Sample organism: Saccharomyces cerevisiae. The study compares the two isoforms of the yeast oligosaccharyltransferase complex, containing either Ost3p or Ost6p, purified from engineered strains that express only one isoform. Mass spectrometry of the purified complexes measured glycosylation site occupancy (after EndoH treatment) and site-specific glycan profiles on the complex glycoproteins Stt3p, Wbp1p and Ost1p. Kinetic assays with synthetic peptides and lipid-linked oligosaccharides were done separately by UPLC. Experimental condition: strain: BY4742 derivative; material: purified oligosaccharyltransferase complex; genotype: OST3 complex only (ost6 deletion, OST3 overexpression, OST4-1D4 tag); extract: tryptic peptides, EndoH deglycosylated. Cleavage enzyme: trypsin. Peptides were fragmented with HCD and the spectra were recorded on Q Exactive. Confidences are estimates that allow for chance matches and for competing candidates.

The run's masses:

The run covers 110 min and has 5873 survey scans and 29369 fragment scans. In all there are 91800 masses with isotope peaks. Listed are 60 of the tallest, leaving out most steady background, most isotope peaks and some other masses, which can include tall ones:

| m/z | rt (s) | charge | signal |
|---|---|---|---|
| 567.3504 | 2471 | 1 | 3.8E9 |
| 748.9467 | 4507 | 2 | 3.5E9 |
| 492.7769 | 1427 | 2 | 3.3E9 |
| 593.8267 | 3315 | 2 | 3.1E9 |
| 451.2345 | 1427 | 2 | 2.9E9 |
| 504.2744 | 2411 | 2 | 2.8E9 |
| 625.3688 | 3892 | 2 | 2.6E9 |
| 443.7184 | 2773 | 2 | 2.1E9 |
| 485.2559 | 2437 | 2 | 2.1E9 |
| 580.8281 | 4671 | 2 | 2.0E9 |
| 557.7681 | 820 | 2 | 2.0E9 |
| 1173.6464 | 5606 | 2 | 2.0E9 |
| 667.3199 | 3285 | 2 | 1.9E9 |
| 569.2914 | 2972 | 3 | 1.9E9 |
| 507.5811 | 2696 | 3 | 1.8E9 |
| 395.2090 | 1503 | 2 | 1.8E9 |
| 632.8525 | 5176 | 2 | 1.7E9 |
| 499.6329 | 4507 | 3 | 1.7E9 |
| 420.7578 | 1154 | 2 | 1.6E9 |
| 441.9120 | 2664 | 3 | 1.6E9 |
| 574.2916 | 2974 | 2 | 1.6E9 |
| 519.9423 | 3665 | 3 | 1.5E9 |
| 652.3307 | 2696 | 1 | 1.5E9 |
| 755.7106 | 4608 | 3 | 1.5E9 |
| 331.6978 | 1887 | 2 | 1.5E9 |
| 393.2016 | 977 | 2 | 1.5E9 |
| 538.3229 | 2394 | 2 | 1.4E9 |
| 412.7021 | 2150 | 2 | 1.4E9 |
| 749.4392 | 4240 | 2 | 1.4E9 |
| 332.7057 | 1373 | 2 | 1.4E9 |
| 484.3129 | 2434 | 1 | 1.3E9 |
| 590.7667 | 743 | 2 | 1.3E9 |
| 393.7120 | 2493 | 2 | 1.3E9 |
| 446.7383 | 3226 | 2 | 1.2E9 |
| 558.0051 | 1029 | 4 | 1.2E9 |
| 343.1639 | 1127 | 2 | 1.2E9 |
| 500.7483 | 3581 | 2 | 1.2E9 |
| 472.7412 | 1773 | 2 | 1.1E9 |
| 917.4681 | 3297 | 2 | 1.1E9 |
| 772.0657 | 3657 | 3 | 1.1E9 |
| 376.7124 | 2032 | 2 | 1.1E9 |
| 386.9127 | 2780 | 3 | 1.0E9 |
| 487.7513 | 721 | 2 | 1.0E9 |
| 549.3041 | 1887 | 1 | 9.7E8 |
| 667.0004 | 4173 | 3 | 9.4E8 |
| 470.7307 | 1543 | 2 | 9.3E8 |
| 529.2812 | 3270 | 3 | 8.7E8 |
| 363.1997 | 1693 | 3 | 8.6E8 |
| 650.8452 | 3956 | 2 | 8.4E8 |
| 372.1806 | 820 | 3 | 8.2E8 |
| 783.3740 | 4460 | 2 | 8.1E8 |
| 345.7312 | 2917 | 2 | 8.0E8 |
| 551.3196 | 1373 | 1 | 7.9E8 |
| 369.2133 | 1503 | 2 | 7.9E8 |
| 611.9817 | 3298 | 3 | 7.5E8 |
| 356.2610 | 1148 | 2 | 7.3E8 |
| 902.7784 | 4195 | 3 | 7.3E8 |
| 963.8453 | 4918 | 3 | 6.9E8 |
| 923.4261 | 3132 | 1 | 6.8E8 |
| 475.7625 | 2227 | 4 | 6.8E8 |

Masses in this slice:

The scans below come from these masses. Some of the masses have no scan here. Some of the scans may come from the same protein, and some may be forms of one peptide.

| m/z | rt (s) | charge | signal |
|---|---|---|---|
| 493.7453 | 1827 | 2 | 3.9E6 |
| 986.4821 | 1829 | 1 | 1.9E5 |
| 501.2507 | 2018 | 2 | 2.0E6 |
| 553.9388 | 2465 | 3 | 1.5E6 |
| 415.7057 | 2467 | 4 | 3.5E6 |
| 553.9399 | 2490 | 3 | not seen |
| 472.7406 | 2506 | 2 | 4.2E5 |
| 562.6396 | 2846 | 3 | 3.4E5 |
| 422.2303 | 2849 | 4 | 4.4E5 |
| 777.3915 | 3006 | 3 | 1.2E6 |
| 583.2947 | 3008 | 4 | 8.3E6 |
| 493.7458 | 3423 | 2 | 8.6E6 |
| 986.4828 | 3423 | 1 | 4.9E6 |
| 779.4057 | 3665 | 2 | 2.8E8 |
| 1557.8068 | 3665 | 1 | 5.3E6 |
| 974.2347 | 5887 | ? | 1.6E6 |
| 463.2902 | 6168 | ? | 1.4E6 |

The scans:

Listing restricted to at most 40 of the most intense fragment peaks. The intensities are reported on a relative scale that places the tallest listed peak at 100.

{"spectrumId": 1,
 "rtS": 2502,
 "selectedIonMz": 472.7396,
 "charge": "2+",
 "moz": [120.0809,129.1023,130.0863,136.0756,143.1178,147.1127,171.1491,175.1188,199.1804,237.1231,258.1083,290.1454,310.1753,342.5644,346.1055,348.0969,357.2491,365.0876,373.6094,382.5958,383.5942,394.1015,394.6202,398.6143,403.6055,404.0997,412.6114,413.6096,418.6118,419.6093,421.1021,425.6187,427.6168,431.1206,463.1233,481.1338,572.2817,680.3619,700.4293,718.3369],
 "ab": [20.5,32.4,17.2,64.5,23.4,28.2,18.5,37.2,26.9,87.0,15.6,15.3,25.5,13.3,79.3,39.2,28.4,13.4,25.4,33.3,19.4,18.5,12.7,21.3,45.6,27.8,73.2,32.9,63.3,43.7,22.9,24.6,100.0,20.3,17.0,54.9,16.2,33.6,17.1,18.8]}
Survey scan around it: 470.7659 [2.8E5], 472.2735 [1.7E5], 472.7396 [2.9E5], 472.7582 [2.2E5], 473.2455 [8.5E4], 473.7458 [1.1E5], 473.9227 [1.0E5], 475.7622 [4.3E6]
Match: TYEQLYK
Conf.: 95%
Source protein: Dolichyl-diphosphooligosaccharide--protein glycosyltransferase subunit OST5 (OST5, Q92316)
Fragment annotation: y1 = 147.1127 | y2 = 310.1753 | y5 = 680.3619 | y1-H2O = 129.1023 | y1-NH3 = 130.0863 | a2 = 237.1231 | Y immonium = 136.0756

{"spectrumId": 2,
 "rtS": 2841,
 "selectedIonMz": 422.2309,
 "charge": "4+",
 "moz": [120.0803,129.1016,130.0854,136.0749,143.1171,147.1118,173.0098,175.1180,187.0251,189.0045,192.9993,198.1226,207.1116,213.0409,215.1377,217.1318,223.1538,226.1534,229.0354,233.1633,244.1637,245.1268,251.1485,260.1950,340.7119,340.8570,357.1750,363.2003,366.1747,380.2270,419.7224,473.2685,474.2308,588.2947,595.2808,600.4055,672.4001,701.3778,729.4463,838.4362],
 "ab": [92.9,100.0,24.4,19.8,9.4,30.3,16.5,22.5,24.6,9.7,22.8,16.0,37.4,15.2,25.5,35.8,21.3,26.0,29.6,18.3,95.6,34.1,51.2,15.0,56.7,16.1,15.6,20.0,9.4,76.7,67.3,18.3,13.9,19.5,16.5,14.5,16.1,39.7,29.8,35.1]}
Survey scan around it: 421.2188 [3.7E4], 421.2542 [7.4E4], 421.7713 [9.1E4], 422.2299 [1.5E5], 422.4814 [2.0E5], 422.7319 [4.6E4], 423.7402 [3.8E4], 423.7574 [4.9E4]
Match: KSFQPFIHLDTQPK
Conf.: 99%
Source protein: Dolichyl-diphosphooligosaccharide--protein glycosyltransferase subunit OST5 (OST5, Q92316)
Fragment annotation: y1 = 147.1118 | y2 = 244.1637 | y4 = 473.2685 | y5 = 588.2947 | y6 = 701.3778 | y7 = 838.4362 | y7 2+ = 419.7224 | b3 = 363.2003 | y1-H2O = 129.1016 | y1-NH3 = 130.0854 | y2-H2O = 226.1534 | b2-H2O = 198.1226 | b4-NH3 = 474.2308 | internal HLD = 366.1747 | F immonium = 120.0803

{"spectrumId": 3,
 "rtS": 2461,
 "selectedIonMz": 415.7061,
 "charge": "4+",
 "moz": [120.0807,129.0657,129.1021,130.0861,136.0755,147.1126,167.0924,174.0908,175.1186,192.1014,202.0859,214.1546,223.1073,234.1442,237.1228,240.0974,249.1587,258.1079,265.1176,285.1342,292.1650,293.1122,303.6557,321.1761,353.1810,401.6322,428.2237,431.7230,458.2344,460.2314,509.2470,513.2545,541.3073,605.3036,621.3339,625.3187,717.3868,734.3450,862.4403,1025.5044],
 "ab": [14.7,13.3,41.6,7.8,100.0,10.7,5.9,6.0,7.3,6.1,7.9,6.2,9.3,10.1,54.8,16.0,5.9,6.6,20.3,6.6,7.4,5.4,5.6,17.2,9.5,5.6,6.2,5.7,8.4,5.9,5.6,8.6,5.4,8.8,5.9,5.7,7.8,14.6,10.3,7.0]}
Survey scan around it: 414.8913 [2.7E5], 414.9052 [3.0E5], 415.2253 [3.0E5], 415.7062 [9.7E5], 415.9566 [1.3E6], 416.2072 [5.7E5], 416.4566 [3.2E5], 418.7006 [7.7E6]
Match: TYEQLYKEFHSSK
Conf.: 99%
Source protein: Dolichyl-diphosphooligosaccharide--protein glycosyltransferase subunit OST5 (OST5, Q92316)
Fragment annotation: y1 = 147.1126 | y2 = 234.1442 | y3 = 321.1761 | y4 = 458.2344 | y5 = 605.3036 | y6 = 734.3450 | y7 = 862.4403 | y7 2+ = 431.7230 | y8 = 1025.5044 | y8 2+ = 513.2545 | b2 = 265.1176 | y1-H2O = 129.1021 | y1-NH3 = 130.0861 | y10-NH3 2+ = 625.3187 | a2 = 237.1228 | internal EQ-H2O = 240.0974 | internal EQ = 258.1079 | internal FH = 285.1342 | internal YK = 292.1650 | internal YE = 293.1122 | F immonium = 120.0807 | Y immonium = 136.0755

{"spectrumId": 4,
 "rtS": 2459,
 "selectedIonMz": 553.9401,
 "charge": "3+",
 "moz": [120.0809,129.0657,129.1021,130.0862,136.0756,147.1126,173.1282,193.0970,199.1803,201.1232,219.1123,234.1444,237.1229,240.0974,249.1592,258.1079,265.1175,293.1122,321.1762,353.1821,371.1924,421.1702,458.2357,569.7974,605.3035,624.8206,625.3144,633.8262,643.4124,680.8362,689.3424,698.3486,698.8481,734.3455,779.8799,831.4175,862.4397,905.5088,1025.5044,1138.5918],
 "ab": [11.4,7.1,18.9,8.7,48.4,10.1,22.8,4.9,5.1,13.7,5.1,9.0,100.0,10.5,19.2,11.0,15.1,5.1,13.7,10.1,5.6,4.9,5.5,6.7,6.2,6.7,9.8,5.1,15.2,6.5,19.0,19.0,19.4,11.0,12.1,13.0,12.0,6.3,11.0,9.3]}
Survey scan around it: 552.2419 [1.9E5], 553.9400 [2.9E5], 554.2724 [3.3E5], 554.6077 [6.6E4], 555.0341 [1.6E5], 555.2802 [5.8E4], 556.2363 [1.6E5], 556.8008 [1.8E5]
Same neutral mass as scan 3, in a different charge state and at about the same time. Recurring here: that scan's y1, y2, y3, y4, y5, y6, y7 and y8.
Match: TYEQLYKEFHSSK
Conf.: 99%
Source protein: Dolichyl-diphosphooligosaccharide--protein glycosyltransferase subunit OST5 (OST5, Q92316)
Fragment annotation: y1 = 147.1126 | y2 = 234.1444 | y3 = 321.1762 | y4 = 458.2357 | y5 = 605.3035 | y6 = 734.3455 | y7 = 862.4397 | y8 = 1025.5044 | y9 = 1138.5918 | y9 2+ = 569.7974 | y10 2+ = 633.8262 | y11 2+ = 698.3486 | y12 2+ = 779.8799 | b2 = 265.1175 | y1-H2O = 129.1021 | y1-NH3 = 130.0862 | y10-H2O 2+ = 624.8206 | y10-NH3 2+ = 625.3144 | y11-H2O 2+ = 689.3424 | a2 = 237.1229 | internal EQ-H2O = 240.0974 | internal EQ = 258.1079 | internal YE = 293.1122 | internal EQL-H2O = 353.1821 | internal EQL = 371.1924 | internal YEQ = 421.1702 | F immonium = 120.0809 | Y immonium = 136.0756 | y11 2+ M+1 = 698.8481

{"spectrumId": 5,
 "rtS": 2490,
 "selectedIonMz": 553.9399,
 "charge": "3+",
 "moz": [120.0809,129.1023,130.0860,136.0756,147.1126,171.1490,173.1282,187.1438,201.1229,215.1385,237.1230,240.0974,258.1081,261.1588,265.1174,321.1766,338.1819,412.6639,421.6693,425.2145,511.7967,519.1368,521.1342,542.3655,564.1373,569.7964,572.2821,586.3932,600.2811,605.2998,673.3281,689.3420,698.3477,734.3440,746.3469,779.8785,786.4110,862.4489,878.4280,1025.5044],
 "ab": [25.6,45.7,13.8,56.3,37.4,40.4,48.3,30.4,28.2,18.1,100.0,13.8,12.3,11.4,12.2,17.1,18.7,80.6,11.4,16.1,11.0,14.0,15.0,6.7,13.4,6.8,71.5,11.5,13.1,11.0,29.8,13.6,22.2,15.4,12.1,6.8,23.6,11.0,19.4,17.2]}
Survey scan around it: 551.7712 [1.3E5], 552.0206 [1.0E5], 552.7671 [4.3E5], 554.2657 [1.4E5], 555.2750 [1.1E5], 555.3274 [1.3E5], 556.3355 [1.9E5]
Same precursor as scan 4. Recurring here: scan 4's y1, y3, y5, y6, y8, y9 2+, y11 2+ and y12 2+.
Match: TYEQLYKEFHSSK
Conf.: 99%
Source protein: Dolichyl-diphosphooligosaccharide--protein glycosyltransferase subunit OST5 (OST5, Q92316)
Fragment annotation: y1 = 147.1126 | y3 = 321.1766 | y5 = 605.2998 | y6 = 734.3440 | y8 = 1025.5044 | y9 2+ = 569.7964 | y11 2+ = 698.3477 | y12 2+ = 779.8785 | b2 = 265.1174 | y1-H2O = 129.1023 | y1-NH3 = 130.0860 | y11-H2O 2+ = 689.3420 | a2 = 237.1230 | F immonium = 120.0809 | Y immonium = 136.0756

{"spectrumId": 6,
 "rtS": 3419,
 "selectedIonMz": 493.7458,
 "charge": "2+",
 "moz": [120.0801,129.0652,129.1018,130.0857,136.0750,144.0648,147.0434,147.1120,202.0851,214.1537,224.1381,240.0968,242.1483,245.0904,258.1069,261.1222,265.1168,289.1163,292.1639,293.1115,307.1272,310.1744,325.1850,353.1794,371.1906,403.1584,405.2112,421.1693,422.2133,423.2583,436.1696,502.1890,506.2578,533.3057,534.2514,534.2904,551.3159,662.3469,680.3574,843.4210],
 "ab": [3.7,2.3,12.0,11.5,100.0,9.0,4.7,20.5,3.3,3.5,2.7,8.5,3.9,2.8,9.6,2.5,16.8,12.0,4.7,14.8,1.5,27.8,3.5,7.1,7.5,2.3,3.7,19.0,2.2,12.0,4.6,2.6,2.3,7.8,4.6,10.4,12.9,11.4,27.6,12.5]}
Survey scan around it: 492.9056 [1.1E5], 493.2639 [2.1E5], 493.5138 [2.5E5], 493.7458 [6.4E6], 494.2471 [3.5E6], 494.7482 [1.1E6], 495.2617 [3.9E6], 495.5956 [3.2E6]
Relative to scan 1, this peptide measures about 42.01 Da heavier. Shared peaks include scan 1's y1, y2 and y5.
Match: [Acetyl]-TYEQLYK
Conf.: 99%
Source protein: Dolichyl-diphosphooligosaccharide--protein glycosyltransferase subunit OST5 (OST5, Q92316)
Fragment annotation: y1 = 147.1120 | y2 = 310.1744 | y3 = 423.2583 | y4 = 551.3159 | y5 = 680.3574 | y6 = 843.4210 | y6 2+ = 422.2133 | b1 = 144.0648 | b2 = 307.1272 | b3 = 436.1696 | y1-H2O = 129.1018 | y1-NH3 = 130.0857 | y2-H2O = 292.1639 | y4-H2O = 533.3057 | y4-NH3 = 534.2904 | y5-H2O = 662.3469 | b2-H2O = 289.1163 | internal QL-CO = 214.1537 | internal EQ-H2O = 240.0968 | internal QL = 242.1483 | internal EQ = 258.1069 | internal YE-CO = 265.1168 | internal YE = 293.1115 | internal EQL-H2O = 353.1794 | internal EQL = 371.1906 | internal YEQ-H2O = 403.1584 | internal QLY = 405.2112 | internal YEQ = 421.1693 | internal YEQL = 534.2514 | Y immonium = 136.0750

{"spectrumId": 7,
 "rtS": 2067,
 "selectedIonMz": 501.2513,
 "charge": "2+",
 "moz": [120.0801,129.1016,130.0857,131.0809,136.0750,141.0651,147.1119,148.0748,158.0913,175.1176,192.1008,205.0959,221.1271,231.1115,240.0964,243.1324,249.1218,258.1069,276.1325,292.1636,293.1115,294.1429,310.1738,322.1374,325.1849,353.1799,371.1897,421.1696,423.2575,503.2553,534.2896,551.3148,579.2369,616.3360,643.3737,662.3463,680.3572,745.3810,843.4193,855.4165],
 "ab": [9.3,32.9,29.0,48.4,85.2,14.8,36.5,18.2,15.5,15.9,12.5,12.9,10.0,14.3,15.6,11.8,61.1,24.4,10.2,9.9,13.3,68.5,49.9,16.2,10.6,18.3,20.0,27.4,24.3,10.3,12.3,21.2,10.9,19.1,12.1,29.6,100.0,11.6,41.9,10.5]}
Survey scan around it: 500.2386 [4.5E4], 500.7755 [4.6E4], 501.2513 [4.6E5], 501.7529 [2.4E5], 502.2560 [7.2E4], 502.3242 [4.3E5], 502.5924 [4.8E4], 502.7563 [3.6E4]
Relative to scan 1, the neutral mass is about 57.02 Da heavier. Shared peaks include that scan's y1, y2 and y5.
Match: [Carbamidomethyl]-TYEQLYK
Conf.: 85%
Other possibilities: none of these (prob. 15%)
Source protein: Dolichyl-diphosphooligosaccharide--protein glycosyltransferase subunit OST5 (OST5, Q92316)
Fragment annotation: y1 = 147.1119 | y2 = 310.1738 | y3 = 423.2575 | y4 = 551.3148 | y5 = 680.3572 | y6 = 843.4193 | b2 = 322.1374 | b4 = 579.2369 | y1-H2O = 129.1016 | y1-NH3 = 130.0857 | y2-H2O = 292.1636 | y4-NH3 = 534.2896 | y5-H2O = 662.3463 | a1 = 131.0809 | a2 = 294.1429 | internal EQ-H2O = 240.0964 | internal EQ = 258.1069 | internal YE = 293.1115 | internal EQL-H2O = 353.1799 | internal EQL = 371.1897 | internal YEQ = 421.1696 | Y immonium = 136.0750

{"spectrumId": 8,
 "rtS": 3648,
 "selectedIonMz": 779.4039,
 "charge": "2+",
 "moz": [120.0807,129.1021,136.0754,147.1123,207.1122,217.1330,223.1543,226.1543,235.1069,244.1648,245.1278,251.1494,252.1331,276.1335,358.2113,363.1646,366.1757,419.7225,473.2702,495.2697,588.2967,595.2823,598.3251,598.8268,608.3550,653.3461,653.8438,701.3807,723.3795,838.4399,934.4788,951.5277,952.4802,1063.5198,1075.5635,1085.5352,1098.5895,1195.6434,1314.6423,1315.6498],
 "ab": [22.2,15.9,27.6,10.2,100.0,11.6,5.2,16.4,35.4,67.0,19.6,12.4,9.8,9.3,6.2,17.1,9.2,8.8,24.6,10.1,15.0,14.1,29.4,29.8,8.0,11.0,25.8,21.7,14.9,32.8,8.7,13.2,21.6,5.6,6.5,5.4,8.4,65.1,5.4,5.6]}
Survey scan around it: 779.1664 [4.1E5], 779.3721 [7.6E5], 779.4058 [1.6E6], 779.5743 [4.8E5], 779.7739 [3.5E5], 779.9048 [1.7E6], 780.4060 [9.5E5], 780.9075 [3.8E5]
Against scan 2, the neutral mass is about 128.10 Da lighter. The peaks in common include that scan's y1, y2, y4, y5, y6, y7 and y7 2+.
Match: SFQPFIHLDTQPK
Conf.: 99%
Source protein: Dolichyl-diphosphooligosaccharide--protein glycosyltransferase subunit OST5 (OST5, Q92316)
Fragment annotation: y1 = 147.1123 | y2 = 244.1648 | y4 = 473.2702 | y5 = 588.2967 | y6 = 701.3807 | y7 = 838.4399 | y7 2+ = 419.7225 | y8 = 951.5277 | y9 = 1098.5895 | y10 = 1195.6434 | y10 2+ = 598.3251 | b2 = 235.1069 | b3 = 363.1646 | b9 = 1085.5352 | b11 = 1314.6423 | y1-H2O = 129.1021 | y2-H2O = 226.1543 | y11-H2O 2+ = 653.3461 | y11-NH3 2+ = 653.8438 | a2 = 207.1122 | internal PF-CO = 217.1330 | internal IH-CO = 223.1543 | internal PF = 245.1278 | internal IH = 251.1494 | internal FQ = 276.1335 | internal PFI = 358.2113 | internal HLD = 366.1757 | internal PFIH = 495.2697 | internal PFIHL = 608.3550 | internal PFIHLD = 723.3795 | F immonium = 120.0807 | y10 2+ M+1 = 598.8268 | b11 M+1 = 1315.6498

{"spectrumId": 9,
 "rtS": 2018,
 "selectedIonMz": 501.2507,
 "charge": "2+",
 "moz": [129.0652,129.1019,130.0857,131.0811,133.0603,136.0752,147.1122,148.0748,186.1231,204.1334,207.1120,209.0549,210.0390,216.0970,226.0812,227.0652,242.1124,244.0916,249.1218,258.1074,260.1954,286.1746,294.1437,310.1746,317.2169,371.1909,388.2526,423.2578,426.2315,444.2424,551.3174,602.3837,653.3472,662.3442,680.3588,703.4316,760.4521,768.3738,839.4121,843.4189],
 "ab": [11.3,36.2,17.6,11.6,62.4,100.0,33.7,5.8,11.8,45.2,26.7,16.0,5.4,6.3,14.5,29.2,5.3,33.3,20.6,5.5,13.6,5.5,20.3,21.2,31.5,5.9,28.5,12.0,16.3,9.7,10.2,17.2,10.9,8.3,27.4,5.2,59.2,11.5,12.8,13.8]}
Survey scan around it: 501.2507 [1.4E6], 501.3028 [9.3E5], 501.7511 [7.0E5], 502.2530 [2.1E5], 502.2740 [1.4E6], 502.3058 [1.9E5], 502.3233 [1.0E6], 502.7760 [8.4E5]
The same precursor as scan 7. Shared peaks include that scan's y1, y2, y3, y4, y5 and y6.
Match: [Carbamidomethyl]-TYEQLYK
Conf.: 85%
Other possibilities: none of these (prob. 15%)
Source protein: Dolichyl-diphosphooligosaccharide--protein glycosyltransferase subunit OST5 (OST5, Q92316)
Fragment annotation: y1 = 147.1122 | y2 = 310.1746 | y3 = 423.2578 | y4 = 551.3174 | y5 = 680.3588 | y6 = 843.4189 | y1-H2O = 129.1019 | y1-NH3 = 130.0857 | y5-H2O = 662.3442 | a1 = 131.0811 | a2 = 294.1437 | internal EQL = 371.1909 | Y immonium = 136.0752

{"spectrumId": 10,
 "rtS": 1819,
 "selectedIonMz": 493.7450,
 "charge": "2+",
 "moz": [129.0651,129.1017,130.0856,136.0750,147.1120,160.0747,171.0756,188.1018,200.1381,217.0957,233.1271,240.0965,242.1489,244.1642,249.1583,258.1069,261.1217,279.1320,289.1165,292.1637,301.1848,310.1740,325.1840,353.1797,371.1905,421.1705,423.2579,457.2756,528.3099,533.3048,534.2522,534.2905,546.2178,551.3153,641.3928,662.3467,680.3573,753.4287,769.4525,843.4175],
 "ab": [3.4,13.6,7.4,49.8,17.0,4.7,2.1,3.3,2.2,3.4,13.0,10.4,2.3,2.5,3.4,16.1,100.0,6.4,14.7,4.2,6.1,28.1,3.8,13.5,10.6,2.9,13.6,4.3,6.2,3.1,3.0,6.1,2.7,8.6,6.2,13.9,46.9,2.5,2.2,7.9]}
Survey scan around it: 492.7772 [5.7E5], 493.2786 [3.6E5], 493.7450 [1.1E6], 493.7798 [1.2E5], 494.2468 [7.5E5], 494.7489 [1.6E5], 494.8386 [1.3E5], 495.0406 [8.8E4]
The same precursor as scan 6, but 27 min earlier. Shared peaks include that scan's y1, y2, y3, y4, y5 and y6.
Match: [Acetyl]-TYEQLYK
Conf.: 99%
Source protein: Dolichyl-diphosphooligosaccharide--protein glycosyltransferase subunit OST5 (OST5, Q92316)
Fragment annotation: y1 = 147.1120 | y2 = 310.1740 | y3 = 423.2579 | y4 = 551.3153 | y5 = 680.3573 | y6 = 843.4175 | y1-H2O = 129.1017 | y1-NH3 = 130.0856 | y2-H2O = 292.1637 | y4-H2O = 533.3048 | y4-NH3 = 534.2905 | y5-H2O = 662.3467 | b2-H2O = 289.1165 | b4-H2O = 546.2178 | a2 = 279.1320 | internal EQ-H2O = 240.0965 | internal QL = 242.1489 | internal EQ = 258.1069 | internal EQL-H2O = 353.1797 | internal EQL = 371.1905 | internal YEQ = 421.1705 | internal YEQL = 534.2522 | Y immonium = 136.0750
Probably mixed in: NTQLAGVGPK [z=2] - y2 = 244.1642 | y3 = 301.1848 | y5 = 457.2756 | y6 = 528.3099 | y7 = 641.3928 | y8 = 769.4525

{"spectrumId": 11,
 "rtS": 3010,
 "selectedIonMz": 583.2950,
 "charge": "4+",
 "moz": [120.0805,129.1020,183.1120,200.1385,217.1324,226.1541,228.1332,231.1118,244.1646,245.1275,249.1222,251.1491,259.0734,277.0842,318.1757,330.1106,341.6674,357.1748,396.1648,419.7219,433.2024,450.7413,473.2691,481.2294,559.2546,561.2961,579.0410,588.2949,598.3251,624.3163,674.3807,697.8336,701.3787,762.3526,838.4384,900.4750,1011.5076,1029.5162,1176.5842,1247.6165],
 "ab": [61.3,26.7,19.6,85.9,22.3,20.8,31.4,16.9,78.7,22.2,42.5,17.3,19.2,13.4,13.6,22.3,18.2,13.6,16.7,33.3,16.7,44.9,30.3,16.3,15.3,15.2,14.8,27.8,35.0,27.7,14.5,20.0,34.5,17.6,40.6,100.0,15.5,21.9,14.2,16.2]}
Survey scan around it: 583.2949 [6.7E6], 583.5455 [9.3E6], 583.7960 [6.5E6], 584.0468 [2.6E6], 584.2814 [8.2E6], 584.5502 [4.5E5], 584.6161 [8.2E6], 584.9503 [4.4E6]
Match: EFHSSK[Carbamidomethyl]SFQPFIHLDTQPK
Conf.: 30%
Other possibilities: none of these (prob. 70%)
Source protein: Dolichyl-diphosphooligosaccharide--protein glycosyltransferase subunit OST5 (OST5, Q92316), if the peptide is right
Fragment annotation: y2 = 244.1646 | y4 = 473.2691 | y5 = 588.2949 | y6 = 701.3787 | y7 = 838.4384 | y7 2+ = 419.7219 | y10 2+ = 598.3251 | y1-H2O = 129.1020 | y2-H2O = 226.1541 | y4-H2O 2+ = 228.1332 | b3-H2O = 396.1648 | b9-H2O 2+ = 559.2546 | a2 = 249.1222 | internal PF-CO = 217.1324 | internal PF = 245.1275 | internal IH = 251.1491 | F immonium = 120.0805

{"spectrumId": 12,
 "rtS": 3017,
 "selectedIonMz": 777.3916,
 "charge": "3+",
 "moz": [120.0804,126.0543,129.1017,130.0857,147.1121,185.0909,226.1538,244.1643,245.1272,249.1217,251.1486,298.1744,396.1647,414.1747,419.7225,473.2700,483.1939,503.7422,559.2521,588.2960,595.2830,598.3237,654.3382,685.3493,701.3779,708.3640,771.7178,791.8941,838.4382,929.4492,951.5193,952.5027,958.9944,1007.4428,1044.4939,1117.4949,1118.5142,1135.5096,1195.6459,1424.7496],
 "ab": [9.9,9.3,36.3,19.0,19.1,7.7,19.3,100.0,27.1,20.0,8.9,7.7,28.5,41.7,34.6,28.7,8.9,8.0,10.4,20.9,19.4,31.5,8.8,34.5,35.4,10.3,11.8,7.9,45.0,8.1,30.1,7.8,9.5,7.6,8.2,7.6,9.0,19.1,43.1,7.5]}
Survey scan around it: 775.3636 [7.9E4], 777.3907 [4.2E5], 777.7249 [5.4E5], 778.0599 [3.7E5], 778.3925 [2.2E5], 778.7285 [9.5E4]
Relative to scan 2, this peptide measures about 644.26 Da heavier. Recurring here: scan 2's y1, y2, y4, y5, y6, y7 and y7 2+.
Match: EFHSSK[Carbamidomethyl]SFQPFIHLDTQPK
Conf.: 70%
Other possibilities: none of these (prob. 30%)
Source protein: Dolichyl-diphosphooligosaccharide--protein glycosyltransferase subunit OST5 (OST5, Q92316), if the peptide is right
Fragment annotation: y1 = 147.1121 | y2 = 244.1643 | y4 = 473.2700 | y5 = 588.2960 | y6 = 701.3779 | y7 = 838.4382 | y7 2+ = 419.7225 | y8 = 951.5193 | y10 = 1195.6459 | y10 2+ = 598.3237 | y16 2+ = 958.9944 | y17 3+ = 685.3493 | b3 = 414.1747 | b9 = 1135.5096 | b15 2+ = 929.4492 | y1-H2O = 129.1017 | y1-NH3 = 130.0857 | y2-H2O = 226.1538 | b3-H2O = 396.1647 | b4-H2O = 483.1939 | b9-H2O = 1117.4949 | b9-H2O 2+ = 559.2521 | a2 = 249.1217 | parent-NH3 3+ = 771.7178 | internal PF = 245.1272 | internal IH = 251.1486 | F immonium = 120.0804

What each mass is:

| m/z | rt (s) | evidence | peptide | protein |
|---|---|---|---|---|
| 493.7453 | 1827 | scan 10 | [Acetyl]-TYEQLYK | OST5 |
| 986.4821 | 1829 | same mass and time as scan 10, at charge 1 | [Acetyl]-TYEQLYK | OST5 |
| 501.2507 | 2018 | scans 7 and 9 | [Carbamidomethyl]-TYEQLYK | OST5 |
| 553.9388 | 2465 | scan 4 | TYEQLYKEFHSSK | OST5 |
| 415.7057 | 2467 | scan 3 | TYEQLYKEFHSSK | OST5 |
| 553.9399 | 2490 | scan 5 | TYEQLYKEFHSSK | OST5 |
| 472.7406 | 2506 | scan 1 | TYEQLYK | OST5 |
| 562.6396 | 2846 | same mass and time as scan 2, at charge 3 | KSFQPFIHLDTQPK | OST5 |
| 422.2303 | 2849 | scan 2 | KSFQPFIHLDTQPK | OST5 |
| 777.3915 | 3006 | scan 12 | EFHSSK[Carbamidomethyl]SFQPFIHLDTQPK (uncertain) | OST5, if the peptide is right |
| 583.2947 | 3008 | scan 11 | EFHSSK[Carbamidomethyl]SFQPFIHLDTQPK (only a guess) | OST5, if the peptide is right |
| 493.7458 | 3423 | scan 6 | [Acetyl]-TYEQLYK | OST5 |
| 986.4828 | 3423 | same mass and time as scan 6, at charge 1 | [Acetyl]-TYEQLYK | OST5 |
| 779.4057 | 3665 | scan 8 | SFQPFIHLDTQPK | OST5 |
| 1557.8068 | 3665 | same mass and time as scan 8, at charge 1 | SFQPFIHLDTQPK | OST5 |
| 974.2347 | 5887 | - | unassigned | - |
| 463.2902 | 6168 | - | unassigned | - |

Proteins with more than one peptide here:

- Scans 1, 2, 3, 4, 5, 6, 7, 8, 9 and 10: 4 peptides of Dolichyl-diphosphooligosaccharide--protein glycosyltransferase subunit OST5 (OST5, Q92316). These scans cover residues 2-27 of its 86 residues. Scans 11 and 12 may belong here too.